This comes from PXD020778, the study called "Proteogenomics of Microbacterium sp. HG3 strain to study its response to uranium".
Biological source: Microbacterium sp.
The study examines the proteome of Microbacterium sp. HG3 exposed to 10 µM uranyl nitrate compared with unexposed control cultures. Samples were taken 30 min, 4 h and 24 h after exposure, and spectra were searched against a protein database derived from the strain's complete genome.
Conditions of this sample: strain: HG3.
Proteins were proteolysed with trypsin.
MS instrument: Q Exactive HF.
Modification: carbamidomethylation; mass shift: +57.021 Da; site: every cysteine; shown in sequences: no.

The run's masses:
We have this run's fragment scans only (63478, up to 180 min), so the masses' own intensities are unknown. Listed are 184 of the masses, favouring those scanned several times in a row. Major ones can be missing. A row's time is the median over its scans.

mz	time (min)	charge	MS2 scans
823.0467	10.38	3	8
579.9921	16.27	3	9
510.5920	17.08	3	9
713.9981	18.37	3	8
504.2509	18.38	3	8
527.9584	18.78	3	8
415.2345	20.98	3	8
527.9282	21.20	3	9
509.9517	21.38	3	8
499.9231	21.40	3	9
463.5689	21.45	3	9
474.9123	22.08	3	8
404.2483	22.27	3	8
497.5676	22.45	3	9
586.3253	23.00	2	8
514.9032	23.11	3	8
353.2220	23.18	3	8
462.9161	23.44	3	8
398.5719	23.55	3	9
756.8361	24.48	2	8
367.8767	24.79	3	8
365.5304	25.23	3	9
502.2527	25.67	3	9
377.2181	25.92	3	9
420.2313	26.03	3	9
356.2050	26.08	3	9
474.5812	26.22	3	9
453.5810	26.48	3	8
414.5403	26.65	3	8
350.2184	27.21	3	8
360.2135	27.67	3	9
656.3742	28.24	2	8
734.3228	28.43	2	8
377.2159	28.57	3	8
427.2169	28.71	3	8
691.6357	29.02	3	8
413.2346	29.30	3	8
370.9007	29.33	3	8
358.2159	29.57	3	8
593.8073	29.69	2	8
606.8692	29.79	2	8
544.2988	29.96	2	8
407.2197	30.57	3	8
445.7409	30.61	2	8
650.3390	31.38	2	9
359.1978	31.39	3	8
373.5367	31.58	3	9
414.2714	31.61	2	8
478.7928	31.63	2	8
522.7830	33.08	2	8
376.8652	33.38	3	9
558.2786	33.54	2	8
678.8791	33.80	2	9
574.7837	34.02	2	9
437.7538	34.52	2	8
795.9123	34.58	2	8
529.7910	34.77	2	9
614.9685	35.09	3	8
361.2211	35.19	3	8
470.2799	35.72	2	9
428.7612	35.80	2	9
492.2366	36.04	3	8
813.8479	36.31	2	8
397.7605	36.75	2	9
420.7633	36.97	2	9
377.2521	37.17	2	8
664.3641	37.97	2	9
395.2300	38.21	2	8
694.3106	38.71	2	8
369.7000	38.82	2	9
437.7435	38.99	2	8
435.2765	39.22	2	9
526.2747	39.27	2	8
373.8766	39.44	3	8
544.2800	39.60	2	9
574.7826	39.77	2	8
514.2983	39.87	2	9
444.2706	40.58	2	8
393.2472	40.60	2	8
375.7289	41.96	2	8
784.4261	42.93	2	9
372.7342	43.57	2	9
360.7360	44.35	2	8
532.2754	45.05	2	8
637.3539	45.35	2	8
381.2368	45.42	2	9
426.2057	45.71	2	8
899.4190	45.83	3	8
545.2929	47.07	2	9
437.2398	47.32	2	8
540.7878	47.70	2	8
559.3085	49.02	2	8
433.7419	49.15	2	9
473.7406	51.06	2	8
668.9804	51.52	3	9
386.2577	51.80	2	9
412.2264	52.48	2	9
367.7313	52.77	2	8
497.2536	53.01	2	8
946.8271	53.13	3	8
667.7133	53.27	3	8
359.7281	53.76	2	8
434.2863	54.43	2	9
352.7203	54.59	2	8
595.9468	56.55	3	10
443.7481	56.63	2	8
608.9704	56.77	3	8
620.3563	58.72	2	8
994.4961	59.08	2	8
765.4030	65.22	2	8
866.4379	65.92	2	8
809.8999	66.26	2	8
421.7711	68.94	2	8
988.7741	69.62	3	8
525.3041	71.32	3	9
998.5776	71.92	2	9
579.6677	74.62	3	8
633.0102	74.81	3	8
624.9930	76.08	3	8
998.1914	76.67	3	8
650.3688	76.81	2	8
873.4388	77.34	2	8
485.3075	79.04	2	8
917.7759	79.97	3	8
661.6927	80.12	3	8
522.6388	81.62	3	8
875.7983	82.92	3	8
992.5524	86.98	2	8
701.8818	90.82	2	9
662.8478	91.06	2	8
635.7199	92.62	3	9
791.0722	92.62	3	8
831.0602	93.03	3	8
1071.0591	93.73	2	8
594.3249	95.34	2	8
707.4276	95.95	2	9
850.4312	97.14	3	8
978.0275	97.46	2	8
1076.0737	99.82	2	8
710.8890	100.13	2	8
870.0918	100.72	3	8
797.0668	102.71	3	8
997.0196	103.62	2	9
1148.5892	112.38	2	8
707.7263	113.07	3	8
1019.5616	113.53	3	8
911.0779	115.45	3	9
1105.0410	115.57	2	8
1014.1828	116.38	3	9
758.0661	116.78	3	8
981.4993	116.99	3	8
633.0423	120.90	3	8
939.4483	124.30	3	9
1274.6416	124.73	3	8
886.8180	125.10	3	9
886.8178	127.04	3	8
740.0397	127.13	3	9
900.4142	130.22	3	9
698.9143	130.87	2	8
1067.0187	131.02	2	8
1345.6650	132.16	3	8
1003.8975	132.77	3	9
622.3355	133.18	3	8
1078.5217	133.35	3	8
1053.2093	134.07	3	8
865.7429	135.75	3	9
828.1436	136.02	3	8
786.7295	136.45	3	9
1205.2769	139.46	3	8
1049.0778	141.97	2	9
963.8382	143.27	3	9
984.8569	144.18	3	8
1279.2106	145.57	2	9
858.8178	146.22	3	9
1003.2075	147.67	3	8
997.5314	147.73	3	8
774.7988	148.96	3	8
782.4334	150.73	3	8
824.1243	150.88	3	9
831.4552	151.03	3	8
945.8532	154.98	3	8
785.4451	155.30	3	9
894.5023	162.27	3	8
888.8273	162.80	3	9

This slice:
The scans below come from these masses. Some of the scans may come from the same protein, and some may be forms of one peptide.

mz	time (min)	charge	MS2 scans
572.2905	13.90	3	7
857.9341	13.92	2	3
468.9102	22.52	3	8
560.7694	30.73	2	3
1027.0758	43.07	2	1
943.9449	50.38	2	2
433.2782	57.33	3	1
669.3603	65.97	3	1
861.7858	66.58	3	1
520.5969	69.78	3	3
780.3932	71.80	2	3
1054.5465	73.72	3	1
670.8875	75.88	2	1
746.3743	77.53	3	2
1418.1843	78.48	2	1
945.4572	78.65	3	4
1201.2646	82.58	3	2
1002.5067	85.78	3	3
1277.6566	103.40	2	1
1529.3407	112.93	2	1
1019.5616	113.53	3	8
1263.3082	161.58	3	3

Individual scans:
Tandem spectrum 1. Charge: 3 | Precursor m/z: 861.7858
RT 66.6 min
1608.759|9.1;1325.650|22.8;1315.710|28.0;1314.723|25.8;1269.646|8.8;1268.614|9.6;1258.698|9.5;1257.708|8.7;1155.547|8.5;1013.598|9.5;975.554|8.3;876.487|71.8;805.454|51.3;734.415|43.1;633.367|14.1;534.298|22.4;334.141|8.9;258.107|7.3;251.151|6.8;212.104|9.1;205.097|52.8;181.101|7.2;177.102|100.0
Best hit: GFESAENAVHILGPGGAVAATVSGSKR selected as M+1
Confidence: strong
Matched peaks:
| m/z | ion |
|---|---|
| 534.298 | y5+ |
| 633.367 | y6+ |
| 734.415 | y7+ |
| 805.454 | y8+ |
| 876.487 | y9+ |
| 975.554 | y10+ |
| 1257.708 | y14+ |
| 1314.723 | y15+ |
| 205.097 | b2+ |
| 334.141 | b3+ |
| 1155.547 | b11+ |
| 1268.614 | b12+ |
| 1325.650 | b13+ |
| 177.102 | a2+ |
| 212.104 | internal-GPG |
| 251.151 | internal-HI |

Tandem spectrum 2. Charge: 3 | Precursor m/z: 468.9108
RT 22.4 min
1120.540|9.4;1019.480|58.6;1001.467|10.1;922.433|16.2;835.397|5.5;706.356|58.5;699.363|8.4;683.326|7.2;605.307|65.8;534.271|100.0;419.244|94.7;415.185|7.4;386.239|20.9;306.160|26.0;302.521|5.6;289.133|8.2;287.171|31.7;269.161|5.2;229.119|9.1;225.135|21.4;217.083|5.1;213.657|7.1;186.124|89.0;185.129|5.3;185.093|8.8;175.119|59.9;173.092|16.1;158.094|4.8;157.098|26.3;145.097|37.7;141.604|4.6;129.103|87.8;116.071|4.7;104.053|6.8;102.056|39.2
Best hit: VGKTPSETADLMR
Confidence: very strong
Protein: Succinate--CoA ligase [ADP-forming] subunit alpha (sucD, A0AAJ5VD31, Microbacterium maritypicum)
Matched peaks:
| m/z | ion |
|---|---|
| 175.119 | y1+ |
| 306.160 | y2+ |
| 419.244 | y3+ |
| 534.271 | y4+ |
| 605.307 | y5+ |
| 706.356 | y6+ |
| 835.397 | y7+ |
| 922.433 | y8+ |
| 1019.480 | y9+ |
| 1120.540 | y10+ |
| 157.098 | b2+ |
| 386.239 | b4+ |
| 699.363 | b7+ |
| 158.094 | y1-NH3+ |
| 289.133 | y2-NH3+ |
| 1001.467 | y9-H2O+ |
| 129.103 | a2+ |
| 145.097 | internal-TA-CO |
| 173.092 | internal-TA |
| 185.093 | internal-PS |
| 186.124 | internal-GK |
| 217.083 | internal-SE |
| 229.119 | internal-DL |
| 269.161 | internal-GKT-H2O |
| 287.171 | internal-GKT |
| 415.185 | internal-TPSE |
| 102.056 | Imm-E |
| 104.053 | Imm-M |

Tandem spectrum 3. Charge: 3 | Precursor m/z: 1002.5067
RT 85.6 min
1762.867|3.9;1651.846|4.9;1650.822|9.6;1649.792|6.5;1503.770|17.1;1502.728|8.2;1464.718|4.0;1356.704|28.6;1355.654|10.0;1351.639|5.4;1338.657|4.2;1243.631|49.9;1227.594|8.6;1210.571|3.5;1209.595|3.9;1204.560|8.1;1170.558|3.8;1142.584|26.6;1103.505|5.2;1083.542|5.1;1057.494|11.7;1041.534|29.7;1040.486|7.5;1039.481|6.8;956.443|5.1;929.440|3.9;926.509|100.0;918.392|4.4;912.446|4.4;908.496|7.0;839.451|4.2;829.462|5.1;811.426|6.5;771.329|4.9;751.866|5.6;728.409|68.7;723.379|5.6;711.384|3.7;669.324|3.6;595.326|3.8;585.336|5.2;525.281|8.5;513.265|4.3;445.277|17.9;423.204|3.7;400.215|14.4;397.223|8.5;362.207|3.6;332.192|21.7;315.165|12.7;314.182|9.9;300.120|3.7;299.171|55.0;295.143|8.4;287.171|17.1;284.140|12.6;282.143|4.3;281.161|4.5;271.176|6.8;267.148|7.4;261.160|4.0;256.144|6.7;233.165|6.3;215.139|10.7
Best hit: NAITGKPEGTNGSQFFITTDPTPWLQGK
Confidence: very strong
Protein: Peptidylprolyl isomerase (NMQ05_00110, A0ACD4B5Z3, Microbacterium maritypicum)
Matched peaks:
| m/z | ion |
|---|---|
| 332.192 | y3+ |
| 445.277 | y4+ |
| 728.409 | y6+ |
| 829.462 | y7+ |
| 926.509 | y8+ |
| 1041.534 | y9+ |
| 1142.584 | y10+ |
| 1243.631 | y11+ |
| 1356.704 | y12+ |
| 1503.770 | y13+ |
| 299.171 | b3+ |
| 400.215 | b4+ |
| 585.336 | b6+ |
| 811.426 | b8+ |
| 1083.542 | b11+ |
| 1227.594 | b13+ |
| 1355.654 | b14+ |
| 1502.728 | b15+ |
| 751.866 | b15++ |
| 1649.792 | b16+ |
| 1762.867 | b17+ |
| 314.182 | y3-H2O+ |
| 315.165 | y3-NH3+ |
| 711.384 | y6-NH3+ |
| 908.496 | y8-H2O+ |
| 281.161 | b3-H2O+ |
| 282.143 | b3-NH3+ |
| 1209.595 | b13-H2O+ |
| 1210.571 | b13-NH3+ |
| 669.324 | b14-H2O++ |
| 271.176 | a3+ |
| 215.139 | internal-IT |
| 233.165 | internal-FI-CO |
| 256.144 | internal-PW-CO |
| 261.160 | internal-FI |
| 267.148 | internal-FF-CO |
| 284.140 | internal-PW |
| 287.171 | internal-TGK |
| 295.143 | internal-FF |
| 362.207 | internal-FIT |
| 397.223 | internal-PWL |
| 423.204 | internal-QFF |
| 525.281 | internal-PWLQ |
| 595.326 | internal-PTPWL |
| 723.379 | internal-PTPWLQ |

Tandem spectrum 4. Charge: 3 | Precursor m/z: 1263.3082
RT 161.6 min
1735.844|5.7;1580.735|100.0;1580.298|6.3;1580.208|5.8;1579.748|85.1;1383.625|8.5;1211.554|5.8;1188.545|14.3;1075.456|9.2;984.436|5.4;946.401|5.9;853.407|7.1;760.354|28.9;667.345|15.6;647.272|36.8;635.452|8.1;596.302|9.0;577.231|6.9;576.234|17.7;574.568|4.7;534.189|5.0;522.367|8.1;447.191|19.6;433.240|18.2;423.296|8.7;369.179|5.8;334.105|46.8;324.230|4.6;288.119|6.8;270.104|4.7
Best hit: DAM(ox)IEAIDAEIPLLVVITEGVPVGDSAEAWAYAQSK
Confidence: strong
Protein: Succinate--CoA ligase [ADP-forming] subunit alpha (sucD, A0AAJ5VD31, Microbacterium maritypicum)
Matched peaks:
| m/z | ion |
|---|---|
| 433.240 | y4+ |
| 596.302 | y5+ |
| 667.345 | y6+ |
| 853.407 | y7+ |
| 1211.554 | y11+ |
| 1383.625 | y13+ |
| 1579.748 | y15+ |
| 1735.844 | y17+ |
| 334.105 | b3+ |
| 447.191 | b4+ |
| 576.234 | b5+ |
| 647.272 | b6+ |
| 760.354 | b7+ |
| 946.401 | b9+ |
| 1075.456 | b10+ |
| 1188.545 | b11+ |
| 288.119 | internal-TEG |
| 324.230 | internal-IPL |
| 369.179 | internal-PVGD |
| 423.296 | internal-PLLV |
| 522.367 | internal-PLLVV |
| 635.452 | internal-PLLVVI |

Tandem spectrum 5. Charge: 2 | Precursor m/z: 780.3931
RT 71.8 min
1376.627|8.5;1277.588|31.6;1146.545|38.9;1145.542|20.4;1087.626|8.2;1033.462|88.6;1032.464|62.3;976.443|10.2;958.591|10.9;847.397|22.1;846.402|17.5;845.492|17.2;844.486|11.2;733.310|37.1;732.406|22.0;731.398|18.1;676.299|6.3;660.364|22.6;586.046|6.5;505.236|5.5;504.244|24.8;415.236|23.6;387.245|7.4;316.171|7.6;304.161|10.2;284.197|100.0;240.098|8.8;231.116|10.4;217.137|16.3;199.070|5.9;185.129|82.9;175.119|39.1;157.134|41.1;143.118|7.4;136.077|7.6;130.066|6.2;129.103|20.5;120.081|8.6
Best hit: AIVMIGEIGGDAEER
Confidence: very strong
Protein: Succinate--CoA ligase [ADP-forming] subunit alpha (sucD, A0AAJ5VD31, Microbacterium maritypicum)
Matched peaks:
| m/z | ion |
|---|---|
| 175.119 | y1+ |
| 304.161 | y2+ |
| 504.244 | y4+ |
| 676.299 | y6+ |
| 733.310 | y7+ |
| 846.402 | y8+ |
| 1032.464 | y10+ |
| 1145.542 | y11+ |
| 185.129 | b2+ |
| 284.197 | b3+ |
| 415.236 | b4+ |
| 157.134 | a2+ |
| 387.245 | a4+ |
| 231.116 | internal-VM |

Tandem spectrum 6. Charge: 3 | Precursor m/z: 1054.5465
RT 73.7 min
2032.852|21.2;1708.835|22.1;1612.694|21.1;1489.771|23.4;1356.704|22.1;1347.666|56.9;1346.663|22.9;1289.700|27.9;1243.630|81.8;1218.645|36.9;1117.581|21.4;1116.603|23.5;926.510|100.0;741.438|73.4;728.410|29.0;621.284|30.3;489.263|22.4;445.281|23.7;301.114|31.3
Relative to scan 3, this peptide measures about 156.12 Da heavier. Recurring here: that scan's y4+, y6+, y8+, y11+ and y12+. Moved by the same mass: scan 3's b6+ to 741.438 (b7+ here).
Best hit: RNAITGKPEGTNGSQFFITTDPTPWLQGK
Confidence: weak
Protein: Peptidylprolyl isomerase (NMQ05_00110, A0ACD4B5Z3, Microbacterium maritypicum), if the peptide is right
Matched peaks:
| m/z | ion |
|---|---|
| 445.281 | y4+ |
| 728.410 | y6+ |
| 926.510 | y8+ |
| 1243.630 | y11+ |
| 1356.704 | y12+ |
| 741.438 | b7+ |

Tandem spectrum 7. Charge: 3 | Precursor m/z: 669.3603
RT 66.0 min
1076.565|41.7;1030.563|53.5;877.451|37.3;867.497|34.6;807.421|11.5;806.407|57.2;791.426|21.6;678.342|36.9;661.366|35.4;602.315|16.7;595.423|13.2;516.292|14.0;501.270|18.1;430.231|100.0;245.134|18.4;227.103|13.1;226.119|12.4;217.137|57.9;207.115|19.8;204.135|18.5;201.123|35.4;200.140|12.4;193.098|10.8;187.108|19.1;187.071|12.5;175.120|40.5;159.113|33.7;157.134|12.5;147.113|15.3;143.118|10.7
Best hit: AN(deam)VTKPVVGYVAGFTAPEGK
Confidence: very strong
Protein: a variant or close relative of Succinate--CoA ligase [ADP-forming] subunit alpha (sucD, A0AAJ5VD31, Microbacterium maritypicum)
Matched peaks:
| m/z | ion |
|---|---|
| 147.113 | y1+ |
| 204.135 | y2+ |
| 430.231 | y4+ |
| 501.270 | y5+ |
| 602.315 | y6+ |
| 806.407 | y8+ |
| 877.451 | y9+ |
| 187.071 | b2+ |
| 867.497 | b9+ |
| 1030.563 | b10+ |
| 187.108 | y2-NH3+ |
| 201.123 | internal-VT |
| 227.103 | internal-PE |

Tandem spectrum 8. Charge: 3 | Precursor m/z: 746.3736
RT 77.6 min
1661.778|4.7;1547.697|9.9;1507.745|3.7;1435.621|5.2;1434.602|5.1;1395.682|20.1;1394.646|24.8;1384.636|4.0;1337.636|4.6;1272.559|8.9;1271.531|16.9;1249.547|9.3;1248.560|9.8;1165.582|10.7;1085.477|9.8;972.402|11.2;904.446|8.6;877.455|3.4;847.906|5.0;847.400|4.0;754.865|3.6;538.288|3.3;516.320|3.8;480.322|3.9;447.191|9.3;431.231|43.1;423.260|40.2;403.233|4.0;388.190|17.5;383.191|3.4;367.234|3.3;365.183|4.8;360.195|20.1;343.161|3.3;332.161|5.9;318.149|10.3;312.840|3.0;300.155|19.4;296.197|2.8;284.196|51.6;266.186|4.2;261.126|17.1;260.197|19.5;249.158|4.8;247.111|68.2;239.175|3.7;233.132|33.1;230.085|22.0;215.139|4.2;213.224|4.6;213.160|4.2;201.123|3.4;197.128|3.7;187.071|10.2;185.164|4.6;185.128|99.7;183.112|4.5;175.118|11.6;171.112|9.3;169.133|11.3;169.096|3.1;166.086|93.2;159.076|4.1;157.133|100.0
Best hit: AIVM(ox)IGEIGGDAEERAADYIK
Confidence: very strong
Protein: Succinate--CoA ligase [ADP-forming] subunit alpha (sucD, A0AAJ5VD31, Microbacterium maritypicum)
Matched peaks:
| m/z | ion |
|---|---|
| 260.197 | y2+ |
| 423.260 | y3+ |
| 538.288 | y4+ |
| 1165.582 | y10+ |
| 1337.636 | y12+ |
| 1394.646 | y13+ |
| 1507.745 | y14+ |
| 847.400 | y16++ |
| 185.128 | b2+ |
| 284.196 | b3+ |
| 431.231 | b4+ |
| 266.186 | b3-H2O+ |
| 367.234 | b4-CH4SO+ |
| 157.133 | a2+ |
| 159.076 | internal-GE-CO |
| 171.112 | internal-IG |
| 185.164 | internal-IV-CO |
| 187.071 | internal-GE |
| 213.160 | internal-IV |
| 233.132 | internal-M(ox)I-CO |
| 247.111 | internal-VM(ox) |
| 261.126 | internal-M(ox)I |
| 300.155 | internal-IGE |
| 318.149 | internal-M(ox)IG |
| 343.161 | internal-IGGD |
| 360.195 | internal-IVM(ox) |
| 447.191 | internal-M(ox)IGE |
| 847.906 | y16++ isotope |

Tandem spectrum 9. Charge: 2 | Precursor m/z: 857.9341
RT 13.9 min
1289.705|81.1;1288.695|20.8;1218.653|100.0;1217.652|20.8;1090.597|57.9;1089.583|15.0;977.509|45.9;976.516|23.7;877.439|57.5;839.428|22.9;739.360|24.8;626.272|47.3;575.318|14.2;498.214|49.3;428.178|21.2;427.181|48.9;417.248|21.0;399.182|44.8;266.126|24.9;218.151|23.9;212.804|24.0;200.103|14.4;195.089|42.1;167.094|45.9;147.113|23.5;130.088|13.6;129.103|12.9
Best hit: TMGHAGAIVSGSAGTAQAK
Confidence: very strong
Protein: Succinate--CoA ligase [ADP-forming] subunit alpha (sucD, A0AAJ5VD31, Microbacterium maritypicum)
Matched peaks:
| m/z | ion |
|---|---|
| 147.113 | y1+ |
| 218.151 | y2+ |
| 417.248 | y4+ |
| 575.318 | y6+ |
| 877.439 | y10+ |
| 976.516 | y11+ |
| 1089.583 | y12+ |
| 1217.652 | y14+ |
| 1288.695 | y15+ |
| 427.181 | b4+ |
| 498.214 | b5+ |
| 626.272 | b7+ |
| 739.360 | b8+ |
| 129.103 | y1-H2O+ |
| 130.088 | y1-NH3+ |
| 399.182 | a4+ |
| 167.094 | internal-GH-CO |
| 195.089 | internal-GH |
| 200.103 | internal-AQ |
| 266.126 | internal-GHA |

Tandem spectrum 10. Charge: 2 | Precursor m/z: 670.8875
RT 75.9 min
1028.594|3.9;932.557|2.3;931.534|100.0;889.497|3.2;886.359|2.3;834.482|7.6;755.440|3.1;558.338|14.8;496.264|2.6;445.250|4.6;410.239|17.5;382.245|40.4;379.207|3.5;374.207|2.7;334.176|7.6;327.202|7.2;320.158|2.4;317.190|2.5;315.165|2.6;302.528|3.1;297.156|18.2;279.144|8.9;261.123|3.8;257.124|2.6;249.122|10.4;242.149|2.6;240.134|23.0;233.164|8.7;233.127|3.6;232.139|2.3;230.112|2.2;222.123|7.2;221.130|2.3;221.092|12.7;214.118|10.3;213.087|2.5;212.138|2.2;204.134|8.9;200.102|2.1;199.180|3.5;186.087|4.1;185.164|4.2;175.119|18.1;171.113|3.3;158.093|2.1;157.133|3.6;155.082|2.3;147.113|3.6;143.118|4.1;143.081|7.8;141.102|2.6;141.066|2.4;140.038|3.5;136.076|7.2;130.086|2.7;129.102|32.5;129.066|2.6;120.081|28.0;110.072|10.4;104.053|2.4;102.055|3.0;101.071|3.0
Best hit: (pyro)-QKGLPYLLQAAR
Confidence: very strong
Protein: D-inositol 3-phosphate glycosyltransferase (glgA, A0AAD3X532, Microbacterium maritypicum)
Matched peaks:
| m/z | ion |
|---|---|
| 175.119 | y1+ |
| 317.190 | y3+ |
| 445.250 | y4+ |
| 558.338 | y5+ |
| 834.482 | y7+ |
| 931.534 | y8+ |
| 240.134 | b2+ |
| 297.156 | b3+ |
| 410.239 | b4+ |
| 158.093 | y1-NH3+ |
| 222.123 | b2-H2O+ |
| 279.144 | b3-H2O+ |
| 212.138 | a2+ |
| 382.245 | a4+ |
| 143.081 | internal-AA |
| 143.118 | internal-GL-CO |
| 171.113 | internal-GL |
| 200.102 | internal-QA |
| 233.127 | internal-PY-CO |
| 242.149 | internal-LQ |
| 261.123 | internal-PY |
| 374.207 | internal-LPY |
| 101.071 | Imm-Q |
| 136.076 | Imm-Y |

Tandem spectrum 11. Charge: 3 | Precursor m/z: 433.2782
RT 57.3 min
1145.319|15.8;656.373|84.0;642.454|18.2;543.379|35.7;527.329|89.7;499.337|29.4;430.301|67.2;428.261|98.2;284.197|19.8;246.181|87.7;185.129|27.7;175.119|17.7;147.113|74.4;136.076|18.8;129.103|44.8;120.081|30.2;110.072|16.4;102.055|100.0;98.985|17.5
Best hit: RLTGVEVIAIVK
Confidence: very strong
Matched peaks:
| m/z | ion |
|---|---|
| 147.113 | y1+ |
| 246.181 | y2+ |
| 430.301 | y4+ |
| 642.454 | y6+ |
| 428.261 | b4+ |
| 527.329 | b5+ |
| 656.373 | b6+ |
| 129.103 | y1-H2O+ |
| 499.337 | a5+ |
| 185.129 | internal-IA |
| 284.197 | internal-VIA |
| 102.055 | Imm-E |

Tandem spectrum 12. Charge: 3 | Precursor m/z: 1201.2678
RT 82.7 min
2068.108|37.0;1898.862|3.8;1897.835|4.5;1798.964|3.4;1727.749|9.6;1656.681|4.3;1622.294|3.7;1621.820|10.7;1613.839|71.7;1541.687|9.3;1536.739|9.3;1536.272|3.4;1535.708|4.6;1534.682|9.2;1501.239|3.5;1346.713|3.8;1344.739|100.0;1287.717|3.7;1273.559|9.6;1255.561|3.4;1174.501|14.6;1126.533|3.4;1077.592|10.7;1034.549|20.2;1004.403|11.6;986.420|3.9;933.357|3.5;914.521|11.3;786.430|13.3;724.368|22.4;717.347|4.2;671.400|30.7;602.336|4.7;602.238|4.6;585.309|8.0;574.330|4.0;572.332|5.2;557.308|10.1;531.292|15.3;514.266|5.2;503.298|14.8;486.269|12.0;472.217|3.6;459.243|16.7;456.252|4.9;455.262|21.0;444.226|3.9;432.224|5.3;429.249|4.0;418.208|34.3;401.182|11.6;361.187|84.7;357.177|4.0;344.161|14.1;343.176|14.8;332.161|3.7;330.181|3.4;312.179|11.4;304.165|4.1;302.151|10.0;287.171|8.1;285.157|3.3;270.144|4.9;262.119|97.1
Best hit: NFVGLADGTQEWTDPATGKPGDGPLYKDVIFHR
Confidence: very strong
Protein: Peptidylprolyl isomerase (NMQ05_00110, A0ACD4B5Z3, Microbacterium maritypicum)
Matched peaks:
| m/z | ion |
|---|---|
| 312.179 | y2+ |
| 459.243 | y3+ |
| 572.332 | y4+ |
| 671.400 | y5+ |
| 786.430 | y6+ |
| 914.521 | y7+ |
| 1077.592 | y8+ |
| 1287.717 | y10+ |
| 1344.739 | y11+ |
| 1613.839 | y14+ |
| 1798.964 | y16+ |
| 2068.108 | y19+ |
| 1034.549 | y19++ |
| 1536.272 | y28++ |
| 262.119 | b2+ |
| 361.187 | b3+ |
| 418.208 | b4+ |
| 531.292 | b5+ |
| 602.336 | b6+ |
| 717.347 | b7+ |
| 1534.682 | b14+ |
| 343.176 | b3-H2O+ |
| 344.161 | b3-NH3+ |
| 401.182 | b4-NH3+ |
| 514.266 | b5-NH3+ |
| 585.309 | b6-NH3+ |
| 503.298 | a5+ |
| 270.144 | internal-PAT |
| 287.171 | internal-TGK |
| 304.165 | internal-FVG |
| 357.177 | internal-GLAD |
| 455.262 | internal-PATGK |

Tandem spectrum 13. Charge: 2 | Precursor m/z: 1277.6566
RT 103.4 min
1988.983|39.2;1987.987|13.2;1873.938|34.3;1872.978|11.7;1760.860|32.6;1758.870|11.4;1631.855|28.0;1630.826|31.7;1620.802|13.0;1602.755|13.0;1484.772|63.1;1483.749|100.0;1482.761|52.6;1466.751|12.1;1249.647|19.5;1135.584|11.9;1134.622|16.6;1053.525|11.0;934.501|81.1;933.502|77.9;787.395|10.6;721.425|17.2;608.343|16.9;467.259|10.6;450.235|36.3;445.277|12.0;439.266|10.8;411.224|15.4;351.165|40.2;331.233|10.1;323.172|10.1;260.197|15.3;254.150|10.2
Best hit: no confident match
Some peaks fit a peptide that may have been co-isolated: VNGPVVDIEFPHDSIPDIYNALK (2+), giving y2+ 260.197, y3+ 331.233, y4+ 445.277, b5+ 467.259, y5+ 608.343, y6+ 721.425, y8+ 933.502, y13+ 1482.761, y15+ 1758.870

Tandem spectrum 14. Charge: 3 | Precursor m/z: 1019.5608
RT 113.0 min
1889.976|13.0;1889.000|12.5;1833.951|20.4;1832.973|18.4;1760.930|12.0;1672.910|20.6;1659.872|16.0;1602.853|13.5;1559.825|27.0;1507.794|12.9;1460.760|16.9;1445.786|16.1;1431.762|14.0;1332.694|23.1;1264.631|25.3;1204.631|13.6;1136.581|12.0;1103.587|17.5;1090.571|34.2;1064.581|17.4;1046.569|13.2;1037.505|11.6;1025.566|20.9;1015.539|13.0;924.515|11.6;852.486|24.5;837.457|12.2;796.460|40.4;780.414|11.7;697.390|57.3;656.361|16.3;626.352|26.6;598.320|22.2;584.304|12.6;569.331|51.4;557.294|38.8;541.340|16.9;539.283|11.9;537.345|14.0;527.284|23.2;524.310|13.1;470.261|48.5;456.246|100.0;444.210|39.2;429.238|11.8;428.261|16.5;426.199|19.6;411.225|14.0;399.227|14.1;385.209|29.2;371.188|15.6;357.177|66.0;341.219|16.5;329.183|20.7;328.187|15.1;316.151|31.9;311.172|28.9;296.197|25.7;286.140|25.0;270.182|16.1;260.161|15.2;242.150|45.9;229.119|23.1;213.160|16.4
Best hit: AVVDAIGAVQTGPGDRPVEPVVLQSIDIVAA
Confidence: strong
Protein: Peptidylprolyl isomerase (NMQ05_00110, A0ACD4B5Z3, Microbacterium maritypicum)
Matched peaks:
| m/z | ion |
|---|---|
| 260.161 | y3+ |
| 270.182 | b3+ |
| 385.209 | b4+ |
| 456.246 | b5+ |
| 569.331 | b6+ |
| 626.352 | b7+ |
| 697.390 | b8+ |
| 796.460 | b9+ |
| 924.515 | b10+ |
| 1025.566 | b11+ |
| 1507.794 | b16+ |
| 1064.581 | b22++ |
| 242.150 | y3-H2O+ |
| 470.261 | y5-H2O+ |
| 541.340 | a6+ |
| 286.140 | internal-VDA |
| 296.197 | internal-PVV |
| 311.172 | internal-VQT-H2O |
| 316.151 | internal-SID |
| 328.187 | internal-DIV |
| 329.183 | internal-VQT |
| 341.219 | internal-VLQ |
| 357.177 | internal-DAIG |
| 399.227 | internal-VDAI |
| 429.238 | internal-SIDI |
| 444.210 | internal-QSID |

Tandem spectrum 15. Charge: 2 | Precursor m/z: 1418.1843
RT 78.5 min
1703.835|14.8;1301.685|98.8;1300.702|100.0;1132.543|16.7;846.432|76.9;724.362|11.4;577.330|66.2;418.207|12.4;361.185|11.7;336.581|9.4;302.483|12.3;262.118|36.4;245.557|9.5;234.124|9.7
Best hit: NFVGLADGTQEWTDPATGKPGDGPLYK selected as M+1
Confidence: strong
Not ruled out: NFVGLADGTQ(deam)EWTDPATGKPGDGPLYK [very weak]
A deamidated peptide is hard to tell from a heavier isotope of the unmodified one.
Protein: Peptidylprolyl isomerase (NMQ05_00110, A0ACD4B5Z3, Microbacterium maritypicum)
Matched peaks for the leading candidate:
| m/z | ion |
|---|---|
| 577.330 | y5+ |
| 846.432 | y8+ |
| 1300.702 | y13+ |
| 262.118 | b2+ |
| 361.185 | b3+ |
| 418.207 | b4+ |
| 234.124 | a2+ |

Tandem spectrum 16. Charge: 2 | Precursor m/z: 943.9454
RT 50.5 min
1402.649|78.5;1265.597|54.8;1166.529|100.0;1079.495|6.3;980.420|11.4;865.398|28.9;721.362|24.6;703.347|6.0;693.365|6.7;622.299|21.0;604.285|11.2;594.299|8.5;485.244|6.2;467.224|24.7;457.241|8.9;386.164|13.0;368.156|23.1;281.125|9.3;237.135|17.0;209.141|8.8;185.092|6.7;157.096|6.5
Best hit: SPNSVHVSVDNFMNSPR
Confidence: very strong
Matched peaks:
| m/z | ion |
|---|---|
| 604.285 | y5+ |
| 865.398 | y7+ |
| 980.420 | y8+ |
| 1079.495 | y9+ |
| 1166.529 | y10+ |
| 1265.597 | y11+ |
| 1402.649 | y12+ |
| 185.092 | b2+ |
| 386.164 | b4+ |
| 485.244 | b5+ |
| 622.299 | b6+ |
| 721.362 | b7+ |
| 281.125 | b3-H2O+ |
| 368.156 | b4-H2O+ |
| 467.224 | b5-H2O+ |
| 703.347 | b7-H2O+ |
| 157.096 | a2+ |
| 457.241 | a5+ |
| 594.299 | a6+ |
| 693.365 | a7+ |
| 209.141 | internal-VH-CO |
| 237.135 | internal-VH |

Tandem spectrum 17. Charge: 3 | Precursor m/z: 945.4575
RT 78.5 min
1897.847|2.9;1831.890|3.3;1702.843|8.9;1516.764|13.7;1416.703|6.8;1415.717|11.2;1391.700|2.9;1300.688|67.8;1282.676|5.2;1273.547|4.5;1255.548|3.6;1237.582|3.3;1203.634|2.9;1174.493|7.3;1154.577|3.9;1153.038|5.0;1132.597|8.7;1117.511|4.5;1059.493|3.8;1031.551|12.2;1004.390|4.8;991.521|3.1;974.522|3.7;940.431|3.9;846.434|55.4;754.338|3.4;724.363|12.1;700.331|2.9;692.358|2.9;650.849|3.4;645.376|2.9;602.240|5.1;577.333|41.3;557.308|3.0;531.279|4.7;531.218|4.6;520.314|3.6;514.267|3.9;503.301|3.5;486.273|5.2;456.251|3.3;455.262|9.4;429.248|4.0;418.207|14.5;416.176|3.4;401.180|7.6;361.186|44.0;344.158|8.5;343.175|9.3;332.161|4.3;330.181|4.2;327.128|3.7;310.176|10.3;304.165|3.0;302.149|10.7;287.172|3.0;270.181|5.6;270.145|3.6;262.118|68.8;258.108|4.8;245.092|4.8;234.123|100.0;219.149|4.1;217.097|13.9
Relative to scan 12, the neutral mass is about 767.43 Da lighter. Recurring here: scan 12's b2+, b3+ and b4+. Shifted by that mass, divided by the ion's charge: that scan's y16+ to 1031.551 (y10+ here), y19+ to 1300.688 (y13+ here), y19++ to 650.849 (y13++ here).
Best hit: NFVGLADGTQEWTDPATGKPGDGPLYK
Confidence: very strong
Protein: Peptidylprolyl isomerase (NMQ05_00110, A0ACD4B5Z3, Microbacterium maritypicum)
Matched peaks:
| m/z | ion |
|---|---|
| 310.176 | y2+ |
| 520.314 | y4+ |
| 577.333 | y5+ |
| 692.358 | y6+ |
| 846.434 | y8+ |
| 974.522 | y9+ |
| 1031.551 | y10+ |
| 1132.597 | y11+ |
| 1203.634 | y12+ |
| 1300.688 | y13+ |
| 650.849 | y13++ |
| 1415.717 | y14+ |
| 1516.764 | y15+ |
| 1702.843 | y16+ |
| 1831.890 | y17+ |
| 1237.582 | y24++ |
| 262.118 | b2+ |
| 361.186 | b3+ |
| 418.207 | b4+ |
| 1282.676 | y13-H2O+ |
| 245.092 | b2-NH3+ |
| 343.175 | b3-H2O+ |
| 344.158 | b3-NH3+ |
| 401.180 | b4-NH3+ |
| 514.267 | b5-NH3+ |
| 700.331 | b7-NH3+ |
| 234.123 | a2+ |
| 258.108 | internal-QE |
| 270.145 | internal-PAT |
| 270.181 | internal-VGL |
| 287.172 | internal-TGK |
| 304.165 | internal-FVG |
| 327.128 | internal-PGDG |
| 416.176 | internal-GTQE |
| 455.262 | internal-PATGK |

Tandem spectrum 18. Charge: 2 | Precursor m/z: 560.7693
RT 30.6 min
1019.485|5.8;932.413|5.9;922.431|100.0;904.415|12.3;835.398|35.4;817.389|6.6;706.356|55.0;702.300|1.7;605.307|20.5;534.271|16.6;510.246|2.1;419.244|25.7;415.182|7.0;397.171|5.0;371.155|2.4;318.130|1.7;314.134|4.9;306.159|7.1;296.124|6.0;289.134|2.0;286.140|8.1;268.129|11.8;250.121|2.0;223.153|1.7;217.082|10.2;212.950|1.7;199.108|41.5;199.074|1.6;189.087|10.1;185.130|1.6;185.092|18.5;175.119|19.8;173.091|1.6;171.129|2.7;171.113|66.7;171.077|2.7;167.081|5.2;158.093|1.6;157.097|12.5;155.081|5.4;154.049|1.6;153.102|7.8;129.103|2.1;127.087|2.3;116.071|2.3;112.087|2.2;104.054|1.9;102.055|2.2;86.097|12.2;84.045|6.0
Compared with scan 2, this peptide measures about 284.19 Da lighter. The peaks in common include that scan's y2+, y3+, y4+, y5+, y6+, y7+, y8+ and y9+. Moved by the same mass: that scan's b7+ to 415.182 (b4+ here).
Best hit: TPSETADLMR
Confidence: very strong
Protein: Succinate--CoA ligase [ADP-forming] subunit alpha (sucD, A0AAJ5VD31, Microbacterium maritypicum)
Matched peaks:
| m/z | ion |
|---|---|
| 175.119 | y1+ |
| 306.159 | y2+ |
| 419.244 | y3+ |
| 534.271 | y4+ |
| 605.307 | y5+ |
| 706.356 | y6+ |
| 835.398 | y7+ |
| 922.431 | y8+ |
| 1019.485 | y9+ |
| 510.246 | y9++ |
| 199.108 | b2+ |
| 286.140 | b3+ |
| 415.182 | b4+ |
| 702.300 | b7+ |
| 158.093 | y1-NH3+ |
| 289.134 | y2-NH3+ |
| 817.389 | y7-H2O+ |
| 904.415 | y8-H2O+ |
| 268.129 | b3-H2O+ |
| 397.171 | b4-H2O+ |
| 171.113 | a2+ |
| 155.081 | internal-TA-H2O |
| 157.097 | internal-PS-CO |
| 167.081 | internal-PS-H2O |
| 173.091 | internal-TA |
| 185.092 | internal-PS |
| 189.087 | internal-SE-CO |
| 217.082 | internal-SE |
| 296.124 | internal-PSE-H2O |
| 314.134 | internal-PSE |
| 318.130 | internal-SET |
| 84.045 | Imm-E-H2O |
| 86.097 | Imm-L/I |
| 102.055 | Imm-E |
| 104.054 | Imm-M |
| 112.087 | Imm-R-NH3 |

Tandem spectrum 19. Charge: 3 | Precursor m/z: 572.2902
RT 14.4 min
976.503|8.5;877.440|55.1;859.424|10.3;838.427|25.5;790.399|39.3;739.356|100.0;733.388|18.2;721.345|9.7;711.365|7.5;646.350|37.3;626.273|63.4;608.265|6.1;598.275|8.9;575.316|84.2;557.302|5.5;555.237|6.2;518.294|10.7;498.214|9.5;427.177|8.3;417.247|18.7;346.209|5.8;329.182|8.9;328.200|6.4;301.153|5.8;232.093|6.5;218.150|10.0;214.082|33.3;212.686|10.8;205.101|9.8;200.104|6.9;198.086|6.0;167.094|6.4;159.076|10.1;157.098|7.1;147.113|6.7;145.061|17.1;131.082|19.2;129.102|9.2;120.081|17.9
Same neutral mass as scan 9, at another charge and at about the same time. Shared peaks include that scan's b7+, b8+, y1+, y2+, y4+, y6+, y10+ and y11+.
Best hit: TMGHAGAIVSGSAGTAQAK
Confidence: very strong
Protein: Succinate--CoA ligase [ADP-forming] subunit alpha (sucD, A0AAJ5VD31, Microbacterium maritypicum)
Matched peaks:
| m/z | ion |
|---|---|
| 147.113 | y1+ |
| 218.150 | y2+ |
| 346.209 | y3+ |
| 417.247 | y4+ |
| 518.294 | y5+ |
| 575.316 | y6+ |
| 646.350 | y7+ |
| 733.388 | y8+ |
| 790.399 | y9+ |
| 877.440 | y10+ |
| 976.503 | y11+ |
| 427.177 | b4+ |
| 498.214 | b5+ |
| 555.237 | b6+ |
| 626.273 | b7+ |
| 739.356 | b8+ |
| 838.427 | b9+ |
| 129.102 | y1-H2O+ |
| 328.200 | y3-H2O+ |
| 329.182 | y3-NH3+ |
| 557.302 | y6-H2O+ |
| 859.424 | y10-H2O+ |
| 608.265 | b7-H2O+ |
| 721.345 | b8-H2O+ |
| 205.101 | a2+ |
| 598.275 | a7+ |
| 711.365 | a8+ |
| 131.082 | internal-SA-CO |
| 145.061 | internal-SG |
| 159.076 | internal-SA |
| 200.104 | internal-AQ |
| 214.082 | internal-SGS-H2O |
| 232.093 | internal-SGS |
| 301.153 | internal-TAQ |

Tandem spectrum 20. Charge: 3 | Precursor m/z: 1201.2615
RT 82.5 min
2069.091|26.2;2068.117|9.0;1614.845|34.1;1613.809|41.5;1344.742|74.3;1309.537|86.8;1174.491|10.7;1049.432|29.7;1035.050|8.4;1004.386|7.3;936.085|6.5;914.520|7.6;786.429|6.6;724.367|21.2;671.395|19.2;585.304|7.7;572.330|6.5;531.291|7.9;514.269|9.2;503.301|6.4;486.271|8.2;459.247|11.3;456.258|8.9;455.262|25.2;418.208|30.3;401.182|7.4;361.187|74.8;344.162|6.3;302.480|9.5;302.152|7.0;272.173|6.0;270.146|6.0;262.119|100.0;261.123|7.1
The same precursor as scan 12 and at about the same time. Recurring here: that scan's b4+, b5+, y3+, y4+, y5+, y6+, y7+ and y11+.
Best hit: NFVGLADGTQEWTDPATGKPGDGPLYKDVIFHR
Confidence: strong
Protein: Peptidylprolyl isomerase (NMQ05_00110, A0ACD4B5Z3, Microbacterium maritypicum)
Matched peaks:
| m/z | ion |
|---|---|
| 459.247 | y3+ |
| 572.330 | y4+ |
| 671.395 | y5+ |
| 786.429 | y6+ |
| 914.520 | y7+ |
| 1344.742 | y11+ |
| 262.119 | b2+ |
| 361.187 | b3+ |
| 418.208 | b4+ |
| 531.291 | b5+ |
| 344.162 | b3-NH3+ |
| 401.182 | b4-NH3+ |
| 514.269 | b5-NH3+ |
| 585.304 | b6-NH3+ |
| 503.301 | a5+ |
| 270.146 | internal-PAT |
| 455.262 | internal-PATGK |

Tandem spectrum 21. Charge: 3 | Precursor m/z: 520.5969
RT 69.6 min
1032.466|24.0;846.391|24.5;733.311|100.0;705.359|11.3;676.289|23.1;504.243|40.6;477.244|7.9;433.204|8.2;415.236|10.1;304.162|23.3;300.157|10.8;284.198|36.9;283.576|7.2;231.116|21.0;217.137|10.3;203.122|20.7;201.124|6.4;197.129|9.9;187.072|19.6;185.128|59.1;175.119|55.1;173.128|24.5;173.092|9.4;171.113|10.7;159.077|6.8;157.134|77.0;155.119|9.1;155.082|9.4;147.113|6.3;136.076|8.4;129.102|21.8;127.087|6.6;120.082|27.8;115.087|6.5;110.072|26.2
The same neutral mass as scan 5, in a different charge state, but 2 min earlier. Recurring here: that scan's b4+, y1+, y2+, y4+, y6+, y7+, y8+ and y10+.
Best hit: AIVMIGEIGGDAEER
Confidence: very strong
Protein: Succinate--CoA ligase [ADP-forming] subunit alpha (sucD, A0AAJ5VD31, Microbacterium maritypicum)
Matched peaks:
| m/z | ion |
|---|---|
| 175.119 | y1+ |
| 304.162 | y2+ |
| 433.204 | y3+ |
| 504.243 | y4+ |
| 676.289 | y6+ |
| 733.311 | y7+ |
| 846.391 | y8+ |
| 1032.466 | y10+ |
| 185.128 | b2+ |
| 284.198 | b3+ |
| 415.236 | b4+ |
| 157.134 | a2+ |
| 159.077 | internal-GE-CO |
| 171.113 | internal-IG |
| 187.072 | internal-GE |
| 203.122 | internal-VM-CO |
| 231.116 | internal-VM |
| 300.157 | internal-IGE |

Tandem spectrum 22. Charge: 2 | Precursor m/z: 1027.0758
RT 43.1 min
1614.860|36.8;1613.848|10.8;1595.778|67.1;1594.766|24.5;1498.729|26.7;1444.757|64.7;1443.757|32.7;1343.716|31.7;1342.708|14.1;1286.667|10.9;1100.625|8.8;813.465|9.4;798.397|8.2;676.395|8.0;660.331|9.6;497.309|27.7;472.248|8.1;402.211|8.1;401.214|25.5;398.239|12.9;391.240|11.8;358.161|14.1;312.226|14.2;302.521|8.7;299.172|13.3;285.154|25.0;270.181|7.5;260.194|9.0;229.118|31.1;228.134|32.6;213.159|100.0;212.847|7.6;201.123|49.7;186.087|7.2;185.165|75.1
Best hit: VIVQGITGGEGTKHTALMLK
Confidence: very strong
Protein: Succinate--CoA ligase [ADP-forming] subunit alpha (sucD, A0AAJ5VD31, Microbacterium maritypicum)
Matched peaks:
| m/z | ion |
|---|---|
| 260.194 | y2+ |
| 391.240 | y3+ |
| 676.395 | y6+ |
| 813.465 | y7+ |
| 1342.708 | y13+ |
| 1443.757 | y14+ |
| 1613.848 | y16+ |
| 213.159 | b2+ |
| 312.226 | b3+ |
| 497.309 | b5+ |
| 185.165 | a2+ |
| 285.154 | internal-VQG |
| 299.172 | internal-QGI |
| 398.239 | internal-IVQG |
Probable second peptide in the scan: DIETPPANGEQLQSTAPER (2+), giving b2+ 229.118, b3+ 358.161, y3+ 401.214, y4+ 472.248, y6+ 660.331, y15+ 1594.766

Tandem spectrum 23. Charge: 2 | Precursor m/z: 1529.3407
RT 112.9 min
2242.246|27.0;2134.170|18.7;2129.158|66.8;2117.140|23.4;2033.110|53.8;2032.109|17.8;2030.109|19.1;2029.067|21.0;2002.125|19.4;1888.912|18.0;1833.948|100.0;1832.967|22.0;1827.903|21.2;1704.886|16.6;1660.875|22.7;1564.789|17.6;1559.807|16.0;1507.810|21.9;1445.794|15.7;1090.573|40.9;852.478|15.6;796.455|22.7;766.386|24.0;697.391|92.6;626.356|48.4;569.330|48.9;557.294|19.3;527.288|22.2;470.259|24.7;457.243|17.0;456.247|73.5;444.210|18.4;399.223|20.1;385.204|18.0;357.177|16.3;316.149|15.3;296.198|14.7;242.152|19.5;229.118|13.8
Best hit: AVVDAIGAVQTGPGDRPVEPVVLQSIDIVAA selected as M+1
Confidence: moderate
Not ruled out: AVVDAIGAVQ(deam)TGPGDRPVEPVVLQSIDIVAA [very weak]
A deamidated peptide is hard to tell from a heavier isotope of the unmodified one.
Protein: Peptidylprolyl isomerase (NMQ05_00110, A0ACD4B5Z3, Microbacterium maritypicum)
Matched peaks for the leading candidate:
| m/z | ion |
|---|---|
| 2032.109 | y20+ |
| 385.204 | b4+ |
| 456.247 | b5+ |
| 569.330 | b6+ |
| 626.356 | b7+ |
| 697.391 | b8+ |
| 796.455 | b9+ |
| 1507.810 | b16+ |
| 1832.967 | b19+ |
| 2029.067 | b21+ |
| 242.152 | y3-H2O+ |
| 470.259 | y5-H2O+ |
| 296.198 | internal-PVV |
| 316.149 | internal-SID |
| 357.177 | internal-DAIG |
| 399.223 | internal-VDAI |
| 444.210 | internal-QSID |
| 2033.110 | y20+ isotope |

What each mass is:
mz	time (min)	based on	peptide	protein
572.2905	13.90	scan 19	TMGHAGAIVSGSAGTAQAK	sucD
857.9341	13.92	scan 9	TMGHAGAIVSGSAGTAQAK	sucD
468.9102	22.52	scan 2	VGKTPSETADLMR	sucD
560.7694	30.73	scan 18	TPSETADLMR	sucD
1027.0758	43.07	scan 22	VIVQGITGGEGTKHTALMLK	sucD
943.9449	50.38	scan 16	SPNSVHVSVDNFMNSPR	-
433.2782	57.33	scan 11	RLTGVEVIAIVK	-
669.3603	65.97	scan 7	AN(deam)VTKPVVGYVAGFTAPEGK	a variant or close relative of sucD
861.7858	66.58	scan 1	GFESAENAVHILGPGGAVAATVSGSKR selected as M+1	-
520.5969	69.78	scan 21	AIVMIGEIGGDAEER	sucD
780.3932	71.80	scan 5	AIVMIGEIGGDAEER	sucD
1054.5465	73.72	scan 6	RNAITGKPEGTNGSQFFITTDPTPWLQGK (uncertain)	Peptidylprolyl isomerase (A0ACD4B5Z3), if the peptide is right
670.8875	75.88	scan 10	(pyro)-QKGLPYLLQAAR	glgA
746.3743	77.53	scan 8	AIVM(ox)IGEIGGDAEERAADYIK	sucD
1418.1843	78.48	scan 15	NFVGLADGTQEWTDPATGKPGDGPLYK selected as M+1	Peptidylprolyl isomerase (A0ACD4B5Z3)
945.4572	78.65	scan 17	NFVGLADGTQEWTDPATGKPGDGPLYK	Peptidylprolyl isomerase (A0ACD4B5Z3)
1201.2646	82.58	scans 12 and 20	NFVGLADGTQEWTDPATGKPGDGPLYKDVIFHR	Peptidylprolyl isomerase (A0ACD4B5Z3)
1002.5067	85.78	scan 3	NAITGKPEGTNGSQFFITTDPTPWLQGK	Peptidylprolyl isomerase (A0ACD4B5Z3)
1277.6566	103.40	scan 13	no label	-
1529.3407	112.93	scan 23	AVVDAIGAVQTGPGDRPVEPVVLQSIDIVAA selected as M+1 (uncertain)	Peptidylprolyl isomerase (A0ACD4B5Z3)
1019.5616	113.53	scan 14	AVVDAIGAVQTGPGDRPVEPVVLQSIDIVAA	Peptidylprolyl isomerase (A0ACD4B5Z3)
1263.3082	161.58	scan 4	DAM(ox)IEAIDAEIPLLVVITEGVPVGDSAEAWAYAQSK	sucD

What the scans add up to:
- Scans 2, 4, 5, 7, 8, 9, 18, 19, 21 and 22: 8 peptides of Succinate--CoA ligase [ADP-forming] subunit alpha (sucD, A0AAJ5VD31, Microbacterium maritypicum) or of its close relatives.
- Scans 3, 12, 14, 15, 17, 20 and 23: 4 peptides of Peptidylprolyl isomerase (NMQ05_00110, A0ACD4B5Z3, Microbacterium maritypicum). These scans cover residues 32-64, 114-141 and 155-185 of its 185 residues. Scan 6 may belong here too.